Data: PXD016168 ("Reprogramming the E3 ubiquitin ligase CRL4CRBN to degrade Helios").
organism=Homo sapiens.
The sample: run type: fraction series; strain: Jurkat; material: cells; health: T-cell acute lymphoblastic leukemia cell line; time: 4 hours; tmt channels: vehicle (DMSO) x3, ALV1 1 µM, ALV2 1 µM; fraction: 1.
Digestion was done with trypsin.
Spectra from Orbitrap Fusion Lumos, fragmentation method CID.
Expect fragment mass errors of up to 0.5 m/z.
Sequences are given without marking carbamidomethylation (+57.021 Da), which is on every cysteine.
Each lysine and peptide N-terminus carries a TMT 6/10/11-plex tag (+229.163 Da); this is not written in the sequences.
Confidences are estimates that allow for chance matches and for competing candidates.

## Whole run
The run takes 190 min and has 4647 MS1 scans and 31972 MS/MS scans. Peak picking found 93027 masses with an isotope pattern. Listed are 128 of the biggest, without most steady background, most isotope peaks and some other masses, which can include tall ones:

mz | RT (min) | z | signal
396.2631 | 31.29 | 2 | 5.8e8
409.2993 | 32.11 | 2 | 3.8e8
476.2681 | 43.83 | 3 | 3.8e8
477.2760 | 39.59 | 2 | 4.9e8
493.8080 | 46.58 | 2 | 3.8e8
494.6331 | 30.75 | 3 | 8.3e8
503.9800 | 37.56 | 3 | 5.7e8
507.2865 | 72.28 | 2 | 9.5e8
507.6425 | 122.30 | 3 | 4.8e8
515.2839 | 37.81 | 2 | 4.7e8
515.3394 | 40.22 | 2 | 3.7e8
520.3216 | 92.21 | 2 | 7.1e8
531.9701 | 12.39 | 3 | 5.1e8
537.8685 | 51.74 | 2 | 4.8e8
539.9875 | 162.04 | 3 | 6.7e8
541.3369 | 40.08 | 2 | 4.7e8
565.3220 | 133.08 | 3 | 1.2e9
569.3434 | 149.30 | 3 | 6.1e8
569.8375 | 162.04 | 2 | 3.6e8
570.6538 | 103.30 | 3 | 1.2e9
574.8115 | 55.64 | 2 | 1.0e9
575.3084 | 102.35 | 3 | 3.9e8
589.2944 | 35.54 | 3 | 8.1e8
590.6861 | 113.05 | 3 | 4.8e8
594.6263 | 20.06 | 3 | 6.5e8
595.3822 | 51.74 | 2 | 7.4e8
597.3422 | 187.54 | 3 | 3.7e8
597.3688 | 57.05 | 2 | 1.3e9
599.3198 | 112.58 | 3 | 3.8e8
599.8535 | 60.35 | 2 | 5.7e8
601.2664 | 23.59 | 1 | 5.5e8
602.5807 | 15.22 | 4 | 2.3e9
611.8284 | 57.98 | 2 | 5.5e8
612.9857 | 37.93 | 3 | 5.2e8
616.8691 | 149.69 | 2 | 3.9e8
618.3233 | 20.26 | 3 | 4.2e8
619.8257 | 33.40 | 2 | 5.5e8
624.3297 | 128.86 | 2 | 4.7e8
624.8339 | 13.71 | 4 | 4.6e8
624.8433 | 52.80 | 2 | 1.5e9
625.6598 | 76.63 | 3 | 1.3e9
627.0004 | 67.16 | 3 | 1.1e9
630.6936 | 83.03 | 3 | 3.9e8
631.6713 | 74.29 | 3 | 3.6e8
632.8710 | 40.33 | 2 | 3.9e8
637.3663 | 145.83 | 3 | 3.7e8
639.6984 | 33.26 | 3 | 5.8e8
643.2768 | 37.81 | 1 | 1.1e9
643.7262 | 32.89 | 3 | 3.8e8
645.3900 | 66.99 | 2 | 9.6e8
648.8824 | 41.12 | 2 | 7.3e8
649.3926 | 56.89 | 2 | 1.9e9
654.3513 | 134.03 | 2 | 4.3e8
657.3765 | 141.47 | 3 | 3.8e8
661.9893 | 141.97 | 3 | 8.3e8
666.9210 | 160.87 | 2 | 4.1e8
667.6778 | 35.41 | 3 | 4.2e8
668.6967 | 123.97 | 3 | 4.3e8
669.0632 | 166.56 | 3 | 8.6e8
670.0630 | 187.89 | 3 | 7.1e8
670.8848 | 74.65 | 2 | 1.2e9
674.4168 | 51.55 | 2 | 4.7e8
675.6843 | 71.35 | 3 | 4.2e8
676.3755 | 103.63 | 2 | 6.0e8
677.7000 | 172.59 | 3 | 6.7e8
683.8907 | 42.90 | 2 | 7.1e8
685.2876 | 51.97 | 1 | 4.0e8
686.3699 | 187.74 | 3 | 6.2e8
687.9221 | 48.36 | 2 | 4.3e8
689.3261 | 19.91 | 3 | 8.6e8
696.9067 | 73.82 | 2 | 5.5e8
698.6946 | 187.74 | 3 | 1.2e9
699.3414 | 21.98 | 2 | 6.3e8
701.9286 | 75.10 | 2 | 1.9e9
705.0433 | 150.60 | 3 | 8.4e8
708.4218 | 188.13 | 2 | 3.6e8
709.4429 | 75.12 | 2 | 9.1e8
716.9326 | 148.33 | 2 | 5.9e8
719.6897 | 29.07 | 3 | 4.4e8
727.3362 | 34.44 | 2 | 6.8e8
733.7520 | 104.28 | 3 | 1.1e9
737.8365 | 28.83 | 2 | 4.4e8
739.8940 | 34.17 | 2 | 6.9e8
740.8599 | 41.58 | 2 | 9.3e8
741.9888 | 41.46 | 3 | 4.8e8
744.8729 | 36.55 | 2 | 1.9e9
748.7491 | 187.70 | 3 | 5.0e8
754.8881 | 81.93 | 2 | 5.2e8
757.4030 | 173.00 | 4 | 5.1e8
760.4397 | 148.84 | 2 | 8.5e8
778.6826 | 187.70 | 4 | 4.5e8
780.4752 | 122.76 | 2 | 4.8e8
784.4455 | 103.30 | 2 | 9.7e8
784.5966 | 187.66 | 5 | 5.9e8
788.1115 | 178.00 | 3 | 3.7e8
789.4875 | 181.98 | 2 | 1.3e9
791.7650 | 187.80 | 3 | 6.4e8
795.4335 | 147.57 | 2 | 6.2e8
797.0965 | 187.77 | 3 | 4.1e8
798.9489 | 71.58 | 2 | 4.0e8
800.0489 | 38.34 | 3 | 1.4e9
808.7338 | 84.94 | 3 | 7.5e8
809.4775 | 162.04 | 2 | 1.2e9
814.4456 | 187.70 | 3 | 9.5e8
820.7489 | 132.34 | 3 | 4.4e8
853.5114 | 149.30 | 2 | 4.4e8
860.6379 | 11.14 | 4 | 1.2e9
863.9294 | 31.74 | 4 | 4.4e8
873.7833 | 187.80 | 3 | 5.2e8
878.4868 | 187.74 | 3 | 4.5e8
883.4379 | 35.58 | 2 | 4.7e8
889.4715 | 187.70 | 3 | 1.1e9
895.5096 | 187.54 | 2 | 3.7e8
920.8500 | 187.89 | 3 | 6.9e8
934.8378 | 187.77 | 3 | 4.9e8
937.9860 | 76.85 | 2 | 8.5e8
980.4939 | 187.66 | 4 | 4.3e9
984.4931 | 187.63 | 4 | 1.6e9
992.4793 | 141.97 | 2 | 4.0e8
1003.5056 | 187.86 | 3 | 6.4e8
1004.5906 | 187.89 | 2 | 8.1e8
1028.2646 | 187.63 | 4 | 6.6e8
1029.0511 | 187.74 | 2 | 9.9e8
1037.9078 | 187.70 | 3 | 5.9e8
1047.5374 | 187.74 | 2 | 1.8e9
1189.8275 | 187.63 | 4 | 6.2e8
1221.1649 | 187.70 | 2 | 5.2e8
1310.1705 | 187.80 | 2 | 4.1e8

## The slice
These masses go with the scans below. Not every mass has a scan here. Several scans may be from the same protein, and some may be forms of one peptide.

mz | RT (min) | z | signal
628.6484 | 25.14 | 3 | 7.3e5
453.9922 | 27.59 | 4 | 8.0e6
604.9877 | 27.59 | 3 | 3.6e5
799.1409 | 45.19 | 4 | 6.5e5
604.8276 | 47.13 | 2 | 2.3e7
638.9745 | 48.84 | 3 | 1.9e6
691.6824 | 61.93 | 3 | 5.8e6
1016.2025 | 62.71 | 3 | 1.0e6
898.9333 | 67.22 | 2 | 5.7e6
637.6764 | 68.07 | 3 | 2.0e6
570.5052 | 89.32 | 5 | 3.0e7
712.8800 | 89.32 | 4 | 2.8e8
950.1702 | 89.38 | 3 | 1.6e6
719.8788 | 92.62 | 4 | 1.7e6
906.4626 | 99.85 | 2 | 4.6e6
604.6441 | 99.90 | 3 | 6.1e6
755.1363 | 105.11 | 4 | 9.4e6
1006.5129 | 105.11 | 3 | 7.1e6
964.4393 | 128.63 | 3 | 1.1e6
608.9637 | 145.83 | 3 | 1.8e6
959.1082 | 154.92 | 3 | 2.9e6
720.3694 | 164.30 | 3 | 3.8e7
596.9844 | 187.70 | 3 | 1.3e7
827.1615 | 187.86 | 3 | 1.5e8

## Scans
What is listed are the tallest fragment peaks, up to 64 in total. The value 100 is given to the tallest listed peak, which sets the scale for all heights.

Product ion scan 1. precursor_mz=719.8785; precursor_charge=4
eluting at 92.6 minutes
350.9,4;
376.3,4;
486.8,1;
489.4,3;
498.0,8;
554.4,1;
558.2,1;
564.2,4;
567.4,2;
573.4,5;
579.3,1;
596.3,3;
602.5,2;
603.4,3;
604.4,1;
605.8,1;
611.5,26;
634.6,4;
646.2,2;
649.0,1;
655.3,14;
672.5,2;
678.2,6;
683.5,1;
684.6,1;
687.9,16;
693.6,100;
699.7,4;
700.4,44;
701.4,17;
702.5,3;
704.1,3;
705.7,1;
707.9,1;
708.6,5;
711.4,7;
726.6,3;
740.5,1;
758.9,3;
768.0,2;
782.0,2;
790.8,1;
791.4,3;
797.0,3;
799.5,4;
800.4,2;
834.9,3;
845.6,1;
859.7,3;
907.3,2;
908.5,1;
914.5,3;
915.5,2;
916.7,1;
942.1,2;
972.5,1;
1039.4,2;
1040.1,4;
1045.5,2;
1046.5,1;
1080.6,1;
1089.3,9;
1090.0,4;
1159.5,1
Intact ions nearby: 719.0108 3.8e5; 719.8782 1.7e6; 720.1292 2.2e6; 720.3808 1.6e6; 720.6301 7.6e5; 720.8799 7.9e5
Explained peaks: 376.3 = y1, 489.4 = y2, 603.4 = y3, 700.4 = y4, 350.9 = y4++, 799.5 = y5, 914.5 = y6, 699.7 = y10++, 498.0 = b4++, 859.7 = b10++, 611.5 = b11+++, 655.3 = b12+++, 693.6 = b13+++, 1089.3 = b14++, 604.4 = y3 13C, 701.4 = y4 13C, 800.4 = y5 13C, 915.5 = y6 13C
Likeliest peptide: KYEDICPS(+27.99)THNMDVPNIK
Confidence: likely, 75%
Other contenders: KYEDICPST(+27.99)HNMDVPNIK (long shot, 10%)
The doubt is over which residue is modified.
From: Eukaryotic translation initiation factor 5A-1 (EIF5A, P63241) (or a close relative)

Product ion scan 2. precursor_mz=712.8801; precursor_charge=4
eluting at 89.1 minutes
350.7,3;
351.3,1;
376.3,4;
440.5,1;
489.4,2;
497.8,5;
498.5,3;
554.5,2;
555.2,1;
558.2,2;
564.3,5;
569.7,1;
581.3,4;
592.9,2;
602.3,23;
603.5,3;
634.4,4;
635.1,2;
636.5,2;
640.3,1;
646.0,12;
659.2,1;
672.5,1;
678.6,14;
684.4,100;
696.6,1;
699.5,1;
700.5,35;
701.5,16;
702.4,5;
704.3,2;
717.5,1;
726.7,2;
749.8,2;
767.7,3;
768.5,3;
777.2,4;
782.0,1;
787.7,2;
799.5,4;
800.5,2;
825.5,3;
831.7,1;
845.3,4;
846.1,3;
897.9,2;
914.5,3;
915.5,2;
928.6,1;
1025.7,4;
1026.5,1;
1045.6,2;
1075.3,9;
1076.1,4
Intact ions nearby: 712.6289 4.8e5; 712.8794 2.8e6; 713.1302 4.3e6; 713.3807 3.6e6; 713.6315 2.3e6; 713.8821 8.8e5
Explained peaks: 376.3 = y1, 700.5 = y4, 350.7 = y4++, 799.5 = y5, 914.5 = y6, 497.8 = b4++, 554.5 = b5++, 634.4 = b6++, 777.2 = b9++, 602.3 = b11+++, 646.0 = b12+++, 1025.7 = b13++, 684.4 = b13+++, 1075.3 = b14++, 701.5 = y4 13C, 800.5 = y5 13C, 915.5 = y6 13C
Likeliest peptide: KYEDICPSTHNMDVPNIK
Confidence: near certain, 99%
Other contenders: none
From: Eukaryotic translation initiation factor 5A-1 (EIF5A, P63241) (or a close relative)

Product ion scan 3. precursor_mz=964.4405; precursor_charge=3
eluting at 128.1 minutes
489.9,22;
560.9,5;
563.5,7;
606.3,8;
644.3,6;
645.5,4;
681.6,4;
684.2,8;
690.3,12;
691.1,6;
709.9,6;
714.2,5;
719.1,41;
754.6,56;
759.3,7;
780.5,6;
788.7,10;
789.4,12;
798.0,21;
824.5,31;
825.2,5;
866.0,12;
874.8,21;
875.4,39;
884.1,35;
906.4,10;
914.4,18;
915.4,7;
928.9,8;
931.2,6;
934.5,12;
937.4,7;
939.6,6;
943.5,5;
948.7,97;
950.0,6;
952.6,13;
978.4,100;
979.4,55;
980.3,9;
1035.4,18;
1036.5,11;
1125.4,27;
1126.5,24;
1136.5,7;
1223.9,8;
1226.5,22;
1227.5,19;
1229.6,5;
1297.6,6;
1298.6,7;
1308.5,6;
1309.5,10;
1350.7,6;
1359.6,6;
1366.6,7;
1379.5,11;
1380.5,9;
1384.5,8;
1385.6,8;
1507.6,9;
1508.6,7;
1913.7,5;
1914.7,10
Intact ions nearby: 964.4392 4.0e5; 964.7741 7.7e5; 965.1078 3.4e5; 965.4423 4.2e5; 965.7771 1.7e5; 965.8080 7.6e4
Explained peaks: 606.3 = y5, 978.4 = y8, 489.9 = y8++, 1125.4 = y9, 1226.5 = y10, 1297.6 = y11, 1384.5 = y12, 928.9 = y18++, 644.3 = b4, 759.3 = b5, 906.4 = b6, 1035.4 = b7, 1136.5 = b8, 1308.5 = b10, 1379.5 = b11, 690.3 = b11++, 719.1 = b12++, 1507.6 = b13, 754.6 = b13++, 798.0 = b14++, 884.1 = b16++, 1913.7 = b17, 1223.9 = b21++, 1359.6 = b24++, 1366.6 = y12-H2O, 1229.6 = y23-H2O++, 709.9 = b12-H2O++, 788.7 = b14-H2O++, 824.5 = b15-H2O++, 874.8 = b16-H2O++, 948.7 = b17-H2O++, 979.4 = y8 13C, 1036.5 = b7 13C, 1126.5 = y9 13C, 1227.5 = y10 13C, 1380.5 = b11 13C, 1385.6 = y12 13C, 1508.6 = b13 13C
Likeliest peptide: ADDLDFETGDAGASATFPM(+15.99)QCSALR
Confidence: near certain, 99%
Other contenders: none
From: Eukaryotic translation initiation factor 5A-1 (EIF5A, P63241) (or a close relative)

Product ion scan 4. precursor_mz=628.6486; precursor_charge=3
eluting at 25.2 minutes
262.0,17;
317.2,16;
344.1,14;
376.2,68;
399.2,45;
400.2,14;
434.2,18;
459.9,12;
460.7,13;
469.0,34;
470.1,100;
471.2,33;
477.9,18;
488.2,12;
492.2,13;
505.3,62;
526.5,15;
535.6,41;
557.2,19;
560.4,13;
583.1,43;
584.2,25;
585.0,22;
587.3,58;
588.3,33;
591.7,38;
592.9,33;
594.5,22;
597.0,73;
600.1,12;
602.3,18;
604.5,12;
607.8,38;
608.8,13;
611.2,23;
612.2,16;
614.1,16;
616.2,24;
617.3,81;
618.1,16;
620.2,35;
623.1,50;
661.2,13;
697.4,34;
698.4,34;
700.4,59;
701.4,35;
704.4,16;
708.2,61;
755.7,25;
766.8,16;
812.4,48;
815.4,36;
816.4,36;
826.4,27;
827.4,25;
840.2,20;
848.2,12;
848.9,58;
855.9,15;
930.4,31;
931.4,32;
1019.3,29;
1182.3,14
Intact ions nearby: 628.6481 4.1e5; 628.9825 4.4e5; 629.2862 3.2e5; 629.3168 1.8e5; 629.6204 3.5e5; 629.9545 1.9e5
Explained peaks: 262.0 = y2, 399.2 = y3, 697.4 = y6, 826.4 = y7, 477.9 = y8++, 535.6 = y9++, 488.2 = b2, 587.3 = b3, 700.4 = b4, 815.4 = b5, 930.4 = b6, 594.5 = b8++, 708.2 = b10++, 855.9 = b13++, 400.2 = y3 13C, 701.4 = b4 13C
Likeliest peptide: EEVIDDQENLAHSR
Confidence: near certain, 99%
Other contenders: none
From: Histone-lysine N-methyltransferase SETD5 (SETD5, Q9C0A6)

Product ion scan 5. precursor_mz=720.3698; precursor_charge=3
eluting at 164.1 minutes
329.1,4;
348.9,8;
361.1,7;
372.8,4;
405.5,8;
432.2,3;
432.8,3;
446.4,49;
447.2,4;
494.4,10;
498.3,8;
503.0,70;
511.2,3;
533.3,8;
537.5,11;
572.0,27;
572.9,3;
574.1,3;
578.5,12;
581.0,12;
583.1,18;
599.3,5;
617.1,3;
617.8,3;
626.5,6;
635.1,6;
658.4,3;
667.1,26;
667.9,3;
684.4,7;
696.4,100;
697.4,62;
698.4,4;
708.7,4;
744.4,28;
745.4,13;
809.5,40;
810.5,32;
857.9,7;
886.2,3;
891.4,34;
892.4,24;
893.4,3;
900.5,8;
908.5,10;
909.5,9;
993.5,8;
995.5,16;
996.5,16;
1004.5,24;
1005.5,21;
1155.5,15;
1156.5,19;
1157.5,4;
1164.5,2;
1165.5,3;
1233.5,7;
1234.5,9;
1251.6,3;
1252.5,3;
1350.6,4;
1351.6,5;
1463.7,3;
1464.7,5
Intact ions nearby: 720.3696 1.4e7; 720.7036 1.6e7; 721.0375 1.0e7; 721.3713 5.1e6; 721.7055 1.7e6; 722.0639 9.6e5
Explained peaks: 361.1 = y2, 599.3 = y4, 696.4 = y5, 348.9 = y5++, 809.5 = y6, 908.5 = y7, 995.5 = y8, 1155.5 = y9, 578.5 = y9++, 635.1 = y10++, 857.9 = y14++, 572.0 = y14+++, 533.3 = b3, 744.4 = b5, 891.4 = b6, 1004.5 = b7, 503.0 = b7++, 1164.5 = b8, 583.1 = b8++, 1251.6 = b9, 1350.6 = b10, 1463.7 = b11, 993.5 = b15++, 1233.5 = b9-H2O, 1234.5 = b9-NH3, 667.1 = b10-H2O++, 446.4 = b6++ or b2, 745.4 = b5 13C, 892.4 = b6 13C
Likeliest peptide: TDSPNFLCSVLPTHWR
Confidence: near certain, 99%
Other contenders: none
From: Runt-related transcription factor 1 (RUNX1, Q01196)

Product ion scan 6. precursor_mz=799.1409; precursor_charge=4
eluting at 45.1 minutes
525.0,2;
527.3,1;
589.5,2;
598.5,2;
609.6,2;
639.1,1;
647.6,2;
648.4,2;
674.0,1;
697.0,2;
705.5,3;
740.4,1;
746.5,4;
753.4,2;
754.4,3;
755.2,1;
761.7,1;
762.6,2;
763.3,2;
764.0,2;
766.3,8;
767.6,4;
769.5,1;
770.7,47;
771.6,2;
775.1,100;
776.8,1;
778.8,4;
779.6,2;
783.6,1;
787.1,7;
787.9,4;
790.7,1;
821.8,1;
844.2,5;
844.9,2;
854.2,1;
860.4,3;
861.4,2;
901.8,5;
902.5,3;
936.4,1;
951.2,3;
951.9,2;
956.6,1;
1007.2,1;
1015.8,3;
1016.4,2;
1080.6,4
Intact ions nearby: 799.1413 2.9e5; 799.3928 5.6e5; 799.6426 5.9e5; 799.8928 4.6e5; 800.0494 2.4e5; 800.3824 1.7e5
Explained peaks: 860.4 = y5, 844.2 = y10++, 901.8 = y11++, 951.2 = y12++, 1015.8 = y13++, 697.0 = b10++, 754.4 = b11++, 705.5 = b11-H3PO4++, 762.6 = b12-H3PO4++, 775.1 = precursor-H3PO4++++, 861.4 = y5 13C
Likeliest peptide: VTVSS(+79.97)DHEEVDNPEEKPEEEK
Confidence: toss-up, 45%
Other contenders: VTVS(+79.97)SDHEEVDNPEEKPEEEK (toss-up, 40%); VT(+79.97)VSSDHEEVDNPEEKPEEEK (long shot, 10%)
The doubt is over which residue is modified.
From: Histone-lysine N-methyltransferase SETD5 (SETD5, Q9C0A6)

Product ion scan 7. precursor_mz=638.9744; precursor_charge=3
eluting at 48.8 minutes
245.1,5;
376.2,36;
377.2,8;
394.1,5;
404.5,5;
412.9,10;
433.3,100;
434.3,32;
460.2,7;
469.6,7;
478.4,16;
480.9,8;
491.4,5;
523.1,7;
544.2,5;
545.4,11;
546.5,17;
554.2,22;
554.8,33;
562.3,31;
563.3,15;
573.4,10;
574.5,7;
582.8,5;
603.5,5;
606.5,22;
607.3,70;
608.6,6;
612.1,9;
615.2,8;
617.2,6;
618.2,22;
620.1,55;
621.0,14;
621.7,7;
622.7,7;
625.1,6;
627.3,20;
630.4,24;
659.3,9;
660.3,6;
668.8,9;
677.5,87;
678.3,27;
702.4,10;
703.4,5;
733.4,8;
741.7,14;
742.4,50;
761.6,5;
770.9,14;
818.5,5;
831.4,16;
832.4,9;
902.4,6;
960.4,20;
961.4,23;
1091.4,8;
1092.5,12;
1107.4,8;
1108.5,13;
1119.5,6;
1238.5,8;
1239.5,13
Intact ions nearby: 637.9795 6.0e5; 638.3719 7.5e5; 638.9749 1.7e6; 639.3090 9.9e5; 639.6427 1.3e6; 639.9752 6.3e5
Explained peaks: 376.2 = y1, 433.3 = y2, 562.3 = y3, 478.4 = y6++, 607.3 = y8++, 573.4 = b3, 702.4 = b4, 831.4 = b5, 960.4 = b6, 480.9 = b6++, 1107.4 = b7, 554.2 = b7++, 1238.5 = b8, 620.1 = b8++, 677.5 = b9++, 741.7 = b10++, 659.3 = y4-H2O, 545.4 = b7-H2O++ or a3, 377.2 = y1 13C, 434.3 = y2 13C, 563.3 = y3 13C, 703.4 = b4 13C, 832.4 = b5 13C
Likeliest peptide: TLEEEEM(+15.99)MDEGK
Confidence: toss-up, 55%
Other contenders: TLEEEEMM(+15.99)DEGK (toss-up, 45%)
The doubt is over which residue is modified.
From: Mesoderm induction early response protein 3 (MIER3, Q7Z3K6)

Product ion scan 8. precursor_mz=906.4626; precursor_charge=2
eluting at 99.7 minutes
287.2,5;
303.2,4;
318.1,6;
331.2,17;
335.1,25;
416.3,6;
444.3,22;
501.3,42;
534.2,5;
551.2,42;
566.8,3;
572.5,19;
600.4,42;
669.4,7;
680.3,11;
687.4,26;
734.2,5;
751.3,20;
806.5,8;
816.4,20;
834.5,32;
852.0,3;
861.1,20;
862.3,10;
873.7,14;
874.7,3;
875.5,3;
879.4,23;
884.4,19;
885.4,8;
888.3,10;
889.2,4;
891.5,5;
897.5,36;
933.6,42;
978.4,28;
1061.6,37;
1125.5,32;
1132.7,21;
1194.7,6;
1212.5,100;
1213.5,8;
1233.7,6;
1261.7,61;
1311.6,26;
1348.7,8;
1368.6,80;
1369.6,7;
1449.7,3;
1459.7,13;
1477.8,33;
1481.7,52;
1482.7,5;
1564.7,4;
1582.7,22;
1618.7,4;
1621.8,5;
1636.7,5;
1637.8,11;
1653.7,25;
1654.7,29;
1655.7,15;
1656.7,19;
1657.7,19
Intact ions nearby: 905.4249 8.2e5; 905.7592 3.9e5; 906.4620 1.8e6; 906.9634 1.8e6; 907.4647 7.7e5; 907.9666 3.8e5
Explained peaks: 335.1 = y2, 551.2 = y4, 680.3 = y5, 751.3 = y6, 879.4 = y7, 978.4 = y8, 1125.5 = y9, 1212.5 = y10, 1311.6 = y11, 1368.6 = y12, 1481.7 = y13, 331.2 = b1, 444.3 = b2, 501.3 = b3, 600.4 = b4, 687.4 = b5, 834.5 = b6, 933.6 = b7, 1061.6 = b8, 1132.7 = b9, 1261.7 = b10, 1348.7 = b11, 1477.8 = b12, 1637.8 = b13, 318.1 = y2-NH3, 534.2 = y4-NH3, 734.2 = y6-NH3, 1194.7 = y10-H2O, 669.4 = b5-H2O, 816.4 = b6-H2O, 1459.7 = b12-H2O, 303.2 = a1, 416.3 = a2, 572.5 = a4, 806.5 = a6, 1233.7 = a10, 1449.7 = a12, 897.5 = precursor-H2O++, 1213.5 = y10 13C, 1369.6 = y12 13C, 1482.7 = y13 13C
Likeliest peptide: TLGVSFVQAESECR
Confidence: near certain, 99%
Other contenders: none
From: Coiled-coil domain-containing protein 22 (CCDC22, O60826)

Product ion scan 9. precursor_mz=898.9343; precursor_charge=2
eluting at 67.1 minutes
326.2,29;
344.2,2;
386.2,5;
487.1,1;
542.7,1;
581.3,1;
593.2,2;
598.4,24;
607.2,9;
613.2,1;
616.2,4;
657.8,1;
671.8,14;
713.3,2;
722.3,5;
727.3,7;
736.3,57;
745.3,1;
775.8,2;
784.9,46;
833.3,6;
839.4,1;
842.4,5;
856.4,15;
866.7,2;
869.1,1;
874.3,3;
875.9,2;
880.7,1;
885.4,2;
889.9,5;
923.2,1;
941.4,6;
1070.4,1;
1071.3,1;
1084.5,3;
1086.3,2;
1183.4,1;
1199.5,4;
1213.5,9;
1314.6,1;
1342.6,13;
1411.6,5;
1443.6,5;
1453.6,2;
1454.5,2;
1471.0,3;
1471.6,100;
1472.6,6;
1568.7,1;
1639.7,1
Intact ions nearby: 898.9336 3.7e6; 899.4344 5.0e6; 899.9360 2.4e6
Explained peaks: 326.2 = y3, 713.3 = y6, 941.4 = y8, 1199.5 = y10, 1411.6 = y12, 386.2 = b1, 598.4 = b3, 727.3 = b4, 856.4 = b5, 1084.5 = b7, 1213.5 = b8, 607.2 = b8++, 1342.6 = b9, 671.8 = b9++, 1471.6 = b10, 736.3 = b10++, 1568.7 = b11, 784.9 = b11++, 833.3 = b12++, 581.3 = b3-NH3, 839.4 = b5-NH3, 1453.6 = b10-H2O, 1454.5 = b10-NH3, 1443.6 = a10, 889.9 = precursor-H2O++, 1472.6 = b10 13C
Likeliest peptide: RPDEEPMEEEPPL
Confidence: near certain, 99%
Other contenders: none
From: Histone deacetylase 4 (HDAC4, P56524)

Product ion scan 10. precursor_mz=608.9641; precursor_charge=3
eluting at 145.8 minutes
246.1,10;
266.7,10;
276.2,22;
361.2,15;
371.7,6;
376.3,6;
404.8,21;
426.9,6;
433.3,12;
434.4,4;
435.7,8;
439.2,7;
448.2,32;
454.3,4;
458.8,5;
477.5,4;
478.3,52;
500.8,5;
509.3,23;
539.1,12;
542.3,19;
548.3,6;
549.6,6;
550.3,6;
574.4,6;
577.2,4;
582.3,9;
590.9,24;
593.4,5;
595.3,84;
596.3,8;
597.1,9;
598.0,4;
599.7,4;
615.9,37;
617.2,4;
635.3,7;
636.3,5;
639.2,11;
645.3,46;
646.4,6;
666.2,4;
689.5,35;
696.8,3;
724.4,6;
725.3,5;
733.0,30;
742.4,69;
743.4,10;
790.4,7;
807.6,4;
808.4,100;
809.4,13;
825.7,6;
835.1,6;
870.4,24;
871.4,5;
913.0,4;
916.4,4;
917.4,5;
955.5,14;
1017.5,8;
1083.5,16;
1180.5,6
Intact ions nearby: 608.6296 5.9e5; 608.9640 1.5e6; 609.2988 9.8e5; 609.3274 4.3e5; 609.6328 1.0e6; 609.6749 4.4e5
Explained peaks: 246.1 = y2, 361.2 = y3, 448.2 = y4, 595.3 = y5, 742.4 = y6, 371.7 = y6++, 870.4 = y7, 435.7 = y7++, 1017.5 = y8, 509.3 = y8++, 1180.5 = y9, 590.9 = y9++, 574.4 = b3, 645.3 = b4, 808.4 = b5, 404.8 = b5++, 955.5 = b6, 478.3 = b6++, 1083.5 = b7, 542.3 = b7++, 615.9 = b8++, 689.5 = b9++, 733.0 = b10++, 577.2 = y5-H2O, 596.3 = y5 13C, 646.4 = b4 13C, 743.4 = y6 13C, 809.4 = b5 13C, 871.4 = y7 13C
Likeliest peptide: ENTAYFQFFSDAR
Confidence: near certain, 99%
Other contenders: none
From: Microtubule-actin cross-linking factor 1, isoforms 1/2/3/4/5 (MACF1, Q9UPN3)

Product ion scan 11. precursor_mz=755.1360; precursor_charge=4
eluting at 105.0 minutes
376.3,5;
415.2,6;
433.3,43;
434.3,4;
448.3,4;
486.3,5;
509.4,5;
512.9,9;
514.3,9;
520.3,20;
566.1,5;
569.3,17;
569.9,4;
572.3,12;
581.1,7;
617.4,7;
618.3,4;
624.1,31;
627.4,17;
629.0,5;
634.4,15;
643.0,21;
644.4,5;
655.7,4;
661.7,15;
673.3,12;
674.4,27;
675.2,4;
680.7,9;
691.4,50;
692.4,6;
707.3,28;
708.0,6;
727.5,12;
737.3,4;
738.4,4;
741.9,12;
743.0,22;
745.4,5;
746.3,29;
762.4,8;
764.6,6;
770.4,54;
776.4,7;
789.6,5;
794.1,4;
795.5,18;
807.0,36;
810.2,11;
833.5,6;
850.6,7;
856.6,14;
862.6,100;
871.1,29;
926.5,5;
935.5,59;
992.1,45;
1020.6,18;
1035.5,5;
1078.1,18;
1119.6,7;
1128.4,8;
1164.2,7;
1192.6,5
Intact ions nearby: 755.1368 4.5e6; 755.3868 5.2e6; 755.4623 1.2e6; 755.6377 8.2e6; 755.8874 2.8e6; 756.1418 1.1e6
Explained peaks: 376.3 = y1, 433.3 = y2, 520.3 = y3, 634.4 = y4, 691.4 = y5, 762.4 = y6, 1035.5 = y9, 572.3 = b3, 448.3 = b6++, 512.9 = b7++, 569.3 = b8++, 643.0 = b9++, 707.3 = b10++, 743.0 = b11++, 807.0 = b12++, 871.1 = b13++, 935.5 = b14++, 992.1 = b15++, 1020.6 = b16++, 1078.1 = b17++, 1128.4 = b18++, 1164.2 = b19++, 1192.6 = b20++, 617.4 = y4-NH3, 673.3 = y5-H2O, 674.4 = y5-NH3, 745.4 = y6-NH3, 926.5 = b14-H2O++, 434.3 = y2 13C, 675.2 = y5-NH3 13C, 692.4 = y5 13C
Likeliest peptide: QVDSHVELFEAQQELGDTAGNSGK
Confidence: near certain, 99%
Other contenders: none
From: Inhibitor of growth protein 1 (ING1, Q9UK53)

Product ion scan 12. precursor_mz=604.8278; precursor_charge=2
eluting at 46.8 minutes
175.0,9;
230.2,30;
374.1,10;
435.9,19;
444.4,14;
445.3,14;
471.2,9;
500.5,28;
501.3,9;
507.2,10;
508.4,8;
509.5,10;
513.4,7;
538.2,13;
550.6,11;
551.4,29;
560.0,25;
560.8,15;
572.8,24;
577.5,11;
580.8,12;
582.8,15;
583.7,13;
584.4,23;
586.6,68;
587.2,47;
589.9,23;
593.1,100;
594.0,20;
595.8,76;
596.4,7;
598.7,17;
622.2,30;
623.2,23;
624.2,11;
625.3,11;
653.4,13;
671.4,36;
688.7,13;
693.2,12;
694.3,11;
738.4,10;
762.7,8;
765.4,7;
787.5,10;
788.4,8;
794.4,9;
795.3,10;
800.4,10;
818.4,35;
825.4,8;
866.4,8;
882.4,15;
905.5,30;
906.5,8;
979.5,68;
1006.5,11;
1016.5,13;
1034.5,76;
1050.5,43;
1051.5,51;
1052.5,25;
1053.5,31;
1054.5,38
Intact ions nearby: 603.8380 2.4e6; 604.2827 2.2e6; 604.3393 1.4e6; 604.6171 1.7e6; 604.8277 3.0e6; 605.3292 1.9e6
Explained peaks: 175.0 = y1, 538.2 = y4, 625.3 = y5, 738.4 = y6, 825.4 = y7, 882.4 = y8, 471.2 = b3, 584.4 = b4, 671.4 = b5, 818.4 = b6, 905.5 = b7, 1034.5 = b8, 374.1 = y3-NH3, 653.4 = b5-H2O, 800.4 = b6-H2O, 1016.5 = b8-H2O, 595.8 = precursor-H2O++, 906.5 = b7 13C
Likeliest peptide: PGSLSFSER
Confidence: near certain, 99%
Other contenders: none
From: Runt-related transcription factor 1 (RUNX1, Q01196)

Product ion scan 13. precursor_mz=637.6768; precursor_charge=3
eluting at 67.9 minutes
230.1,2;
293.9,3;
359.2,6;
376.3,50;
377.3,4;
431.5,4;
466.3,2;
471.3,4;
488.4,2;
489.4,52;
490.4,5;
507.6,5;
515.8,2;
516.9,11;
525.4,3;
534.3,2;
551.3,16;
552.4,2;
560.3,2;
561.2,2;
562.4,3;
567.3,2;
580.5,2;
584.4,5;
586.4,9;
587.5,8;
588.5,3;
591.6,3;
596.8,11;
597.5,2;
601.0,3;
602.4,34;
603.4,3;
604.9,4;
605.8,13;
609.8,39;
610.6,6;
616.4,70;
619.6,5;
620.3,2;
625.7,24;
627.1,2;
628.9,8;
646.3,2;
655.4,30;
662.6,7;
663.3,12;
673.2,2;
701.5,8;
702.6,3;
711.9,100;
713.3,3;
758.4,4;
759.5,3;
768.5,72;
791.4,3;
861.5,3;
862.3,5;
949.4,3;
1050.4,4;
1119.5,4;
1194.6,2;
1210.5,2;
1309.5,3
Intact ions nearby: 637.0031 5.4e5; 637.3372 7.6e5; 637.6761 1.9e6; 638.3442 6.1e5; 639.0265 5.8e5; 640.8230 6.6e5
Explained peaks: 376.3 = y1, 489.4 = y2, 602.4 = y3, 701.5 = y4, 861.5 = y5, 525.4 = y7++, 625.7 = y9++, 791.4 = b5, 862.3 = b6, 949.4 = b7, 1050.4 = b8, 1210.5 = b9, 605.8 = b9++, 1309.5 = b10, 655.4 = b10++, 711.9 = b11++, 768.5 = b12++, 359.2 = y1-NH3, 471.3 = y2-H2O, 584.4 = y3-H2O, 616.4 = y9-H2O++, 596.8 = b9-H2O++, 646.3 = b10-H2O++, 516.9 = b8-H2O++ or y7-NH3++, 377.3 = y1 13C, 490.4 = y2 13C, 603.4 = y3 13C, 702.6 = y4 13C
Likeliest peptide: TEDSEASTCVIIK
Confidence: near certain, 99%
Other contenders: none
From: Prolyl endopeptidase-like (PREPL, Q4J6C6)

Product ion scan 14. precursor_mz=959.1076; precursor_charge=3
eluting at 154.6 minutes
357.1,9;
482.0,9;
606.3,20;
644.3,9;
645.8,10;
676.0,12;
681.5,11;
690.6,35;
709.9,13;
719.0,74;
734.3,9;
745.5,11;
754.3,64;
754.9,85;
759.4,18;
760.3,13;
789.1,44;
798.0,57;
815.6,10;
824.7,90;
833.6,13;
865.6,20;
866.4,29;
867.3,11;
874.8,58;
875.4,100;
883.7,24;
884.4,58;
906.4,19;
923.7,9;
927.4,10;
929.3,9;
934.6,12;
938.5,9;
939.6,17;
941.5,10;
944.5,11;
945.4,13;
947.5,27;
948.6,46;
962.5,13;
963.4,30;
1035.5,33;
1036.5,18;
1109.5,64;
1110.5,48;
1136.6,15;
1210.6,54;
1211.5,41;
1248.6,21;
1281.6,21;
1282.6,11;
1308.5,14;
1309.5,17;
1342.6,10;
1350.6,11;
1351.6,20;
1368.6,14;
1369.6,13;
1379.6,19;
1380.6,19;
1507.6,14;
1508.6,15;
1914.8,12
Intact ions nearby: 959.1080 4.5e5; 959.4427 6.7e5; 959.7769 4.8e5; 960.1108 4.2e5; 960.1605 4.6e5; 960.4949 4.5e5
Against scan 3, the neutral mass is about 16.00 Da lighter. The peaks in common include scan 3's b10, b11, b12++, b13, b13++, b14++, b16++ and y5. Shifted by that mass, divided by the ion's charge: that scan's y8 to 962.5, y8++ to 482.0, y9 to 1109.5, y10 to 1210.6, y11 to 1281.6.
Explained peaks: 606.3 = y5, 734.3 = y6, 962.5 = y8, 482.0 = y8++, 1109.5 = y9, 1210.6 = y10, 1281.6 = y11, 1368.6 = y12, 644.3 = b4, 759.4 = b5, 906.4 = b6, 1035.5 = b7, 1136.6 = b8, 1308.5 = b10, 1379.6 = b11, 719.0 = b12++, 1507.6 = b13, 754.3 = b13++, 798.0 = b14++, 884.4 = b16++, 944.5 = y8-H2O, 945.4 = y8-NH3, 676.0 = y12-H2O++, 709.9 = b12-H2O++, 745.5 = b13-H2O++, 789.1 = b14-H2O++, 824.7 = b15-H2O++, 874.8 = b16-H2O++, 948.6 = b17-H2O++, 1036.5 = b7 13C, 1110.5 = y9 13C, 1211.5 = y10 13C, 1282.6 = y11 13C, 1369.6 = y12 13C, 1380.6 = b11 13C, 1508.6 = b13 13C
Likeliest peptide: ADDLDFETGDAGASATFPMQCSALR
Confidence: near certain, 99%
Other contenders: none
From: Eukaryotic translation initiation factor 5A-1 (EIF5A, P63241) (or a close relative)

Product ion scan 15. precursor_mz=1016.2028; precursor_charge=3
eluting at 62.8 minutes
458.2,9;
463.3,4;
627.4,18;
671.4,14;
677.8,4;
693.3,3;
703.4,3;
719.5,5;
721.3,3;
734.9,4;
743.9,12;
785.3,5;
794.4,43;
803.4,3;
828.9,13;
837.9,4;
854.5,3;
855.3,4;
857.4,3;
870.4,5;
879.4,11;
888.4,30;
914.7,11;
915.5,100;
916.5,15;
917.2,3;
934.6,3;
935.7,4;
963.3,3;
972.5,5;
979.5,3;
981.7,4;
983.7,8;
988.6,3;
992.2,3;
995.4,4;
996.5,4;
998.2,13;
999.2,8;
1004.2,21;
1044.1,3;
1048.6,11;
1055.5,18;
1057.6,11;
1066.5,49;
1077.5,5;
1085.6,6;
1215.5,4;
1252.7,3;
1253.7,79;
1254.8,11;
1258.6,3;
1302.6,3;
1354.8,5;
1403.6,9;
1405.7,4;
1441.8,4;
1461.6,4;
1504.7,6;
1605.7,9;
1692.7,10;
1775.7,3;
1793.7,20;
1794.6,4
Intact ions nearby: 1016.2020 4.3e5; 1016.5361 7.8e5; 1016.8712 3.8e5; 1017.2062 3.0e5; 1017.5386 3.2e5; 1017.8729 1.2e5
Explained peaks: 463.3 = y2, 915.5 = y6, 458.2 = y6++, 1085.6 = y8, 1253.7 = y10, 627.4 = y10++, 1354.8 = y11, 677.8 = y11++, 1441.8 = y12, 721.3 = y12++, 1252.7 = y22++, 671.4 = b4, 855.3 = b6, 1055.5 = b8, 1215.5 = b9, 1302.6 = b10, 1403.6 = b11, 1504.7 = b12, 1605.7 = b13, 803.4 = b13++, 1692.7 = b14, 1793.7 = b15, 1066.5 = b19++, 1044.1 = y18-H2O++, 743.9 = b12-H2O++, 794.4 = b13-H2O++, 837.9 = b14-H2O++, 888.4 = b15-H2O++, 972.5 = b17-H2O++, 1057.6 = b19-H2O++, 1254.8 = y10 13C, 1794.6 = b15 13C
Likeliest peptide: AQNQPSSICSTTTSTPAAVPVQQSK
Confidence: near certain, 99%
Other contenders: none
From: AF4/FMR2 family member 3 (AFF3, P51826)

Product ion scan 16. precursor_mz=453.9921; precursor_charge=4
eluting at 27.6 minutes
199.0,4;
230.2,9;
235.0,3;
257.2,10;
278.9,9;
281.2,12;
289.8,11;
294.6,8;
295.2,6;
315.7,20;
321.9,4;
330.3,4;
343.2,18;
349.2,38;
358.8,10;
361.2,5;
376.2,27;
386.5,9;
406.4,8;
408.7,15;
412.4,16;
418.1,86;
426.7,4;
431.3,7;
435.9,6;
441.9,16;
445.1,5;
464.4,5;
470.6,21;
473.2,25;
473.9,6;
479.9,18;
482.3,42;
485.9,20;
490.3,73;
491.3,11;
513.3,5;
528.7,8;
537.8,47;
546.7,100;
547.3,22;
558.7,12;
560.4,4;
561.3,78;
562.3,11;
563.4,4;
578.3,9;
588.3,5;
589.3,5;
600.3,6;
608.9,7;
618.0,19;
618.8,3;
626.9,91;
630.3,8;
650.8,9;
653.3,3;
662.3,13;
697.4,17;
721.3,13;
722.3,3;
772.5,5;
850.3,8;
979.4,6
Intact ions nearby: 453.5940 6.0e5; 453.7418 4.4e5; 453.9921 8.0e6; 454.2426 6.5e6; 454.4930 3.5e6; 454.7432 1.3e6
Explained peaks: 376.2 = y1, 513.3 = y2, 257.2 = y2++, 600.3 = y3, 697.4 = y4, 349.2 = y4++, 278.9 = y5+++, 482.3 = y6++, 546.7 = y7++, 626.9 = y8++, 662.3 = y9++, 441.9 = y9+++, 343.2 = b1, 561.3 = b3, 281.2 = b3++, 721.3 = b4, 850.3 = b5, 979.4 = b6, 558.7 = b7++, 650.8 = b9++, 479.9 = b10+++, 408.7 = y5-H2O++, 537.8 = y7-H2O++, 653.3 = y9-H2O++, 418.1 = y5++ or y8+++, 473.2 = y6-H2O++ or b2-NH3, 490.3 = b2 or b6++, 562.3 = b3 13C, 722.3 = b4 13C
Likeliest peptide: LFACEEHPSHK
Confidence: near certain, 99%
Other contenders: none
From: BAG family molecular chaperone regulator 5 (BAG5, Q9UL15)

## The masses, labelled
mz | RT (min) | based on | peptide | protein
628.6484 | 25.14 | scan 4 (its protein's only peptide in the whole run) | EEVIDDQENLAHSR | SETD5 (rests on one peptide)
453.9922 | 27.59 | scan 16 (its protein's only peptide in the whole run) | LFACEEHPSHK | BAG5 (rests on one peptide)
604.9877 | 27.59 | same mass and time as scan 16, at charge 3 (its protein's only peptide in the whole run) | LFACEEHPSHK | BAG5 (rests on one peptide)
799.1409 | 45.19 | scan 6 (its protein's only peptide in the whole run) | VTVSS(+79.97)DHEEVDNPEEKPEEEK (site uncertain) | SETD5 (rests on one peptide)
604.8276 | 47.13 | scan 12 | PGSLSFSER | RUNX1
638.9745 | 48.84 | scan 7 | TLEEEEM(+15.99)MDEGK (site uncertain) | MIER3
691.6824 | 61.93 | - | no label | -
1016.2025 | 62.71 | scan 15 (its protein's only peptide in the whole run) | AQNQPSSICSTTTSTPAAVPVQQSK | AFF3 (rests on one peptide)
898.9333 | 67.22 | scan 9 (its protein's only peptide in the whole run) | RPDEEPMEEEPPL | HDAC4 (rests on one peptide)
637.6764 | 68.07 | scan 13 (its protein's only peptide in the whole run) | TEDSEASTCVIIK | PREPL (rests on one peptide)
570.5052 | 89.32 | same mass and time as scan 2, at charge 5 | KYEDICPSTHNMDVPNIK | EIF5A (or a close relative)
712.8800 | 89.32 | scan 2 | KYEDICPSTHNMDVPNIK | EIF5A (or a close relative)
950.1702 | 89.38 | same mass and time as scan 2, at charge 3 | KYEDICPSTHNMDVPNIK | EIF5A (or a close relative)
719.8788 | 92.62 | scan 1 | KYEDICPS(+27.99)THNMDVPNIK (site uncertain) | EIF5A (or a close relative)
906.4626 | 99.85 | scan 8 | TLGVSFVQAESECR | CCDC22
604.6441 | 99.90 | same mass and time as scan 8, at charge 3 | TLGVSFVQAESECR | CCDC22
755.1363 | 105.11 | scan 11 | QVDSHVELFEAQQELGDTAGNSGK | ING1
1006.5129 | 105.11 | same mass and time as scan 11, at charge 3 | QVDSHVELFEAQQELGDTAGNSGK | ING1
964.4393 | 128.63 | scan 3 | ADDLDFETGDAGASATFPM(+15.99)QCSALR | EIF5A (or a close relative)
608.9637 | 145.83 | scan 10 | ENTAYFQFFSDAR | MACF1
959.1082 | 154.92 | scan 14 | ADDLDFETGDAGASATFPMQCSALR | EIF5A (or a close relative)
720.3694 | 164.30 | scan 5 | TDSPNFLCSVLPTHWR | RUNX1
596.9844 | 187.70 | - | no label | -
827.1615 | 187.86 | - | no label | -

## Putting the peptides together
- Scans 1, 2, 3 and 14: 2 peptides of Eukaryotic translation initiation factor 5A-1 (EIF5A, P63241). These scans cover residues 2-26 and 68-85 of its 154 residues. Each could also come from a close relative.
- Scans 4 and 6: 2 peptides of Histone-lysine N-methyltransferase SETD5 (SETD5, Q9C0A6). These scans cover residues 473-507 of its 1442 residues.
- Scans 5 and 12: 2 peptides of Runt-related transcription factor 1 (RUNX1, Q01196). These scans cover residues 65-80 and 189-197 of its 453 residues.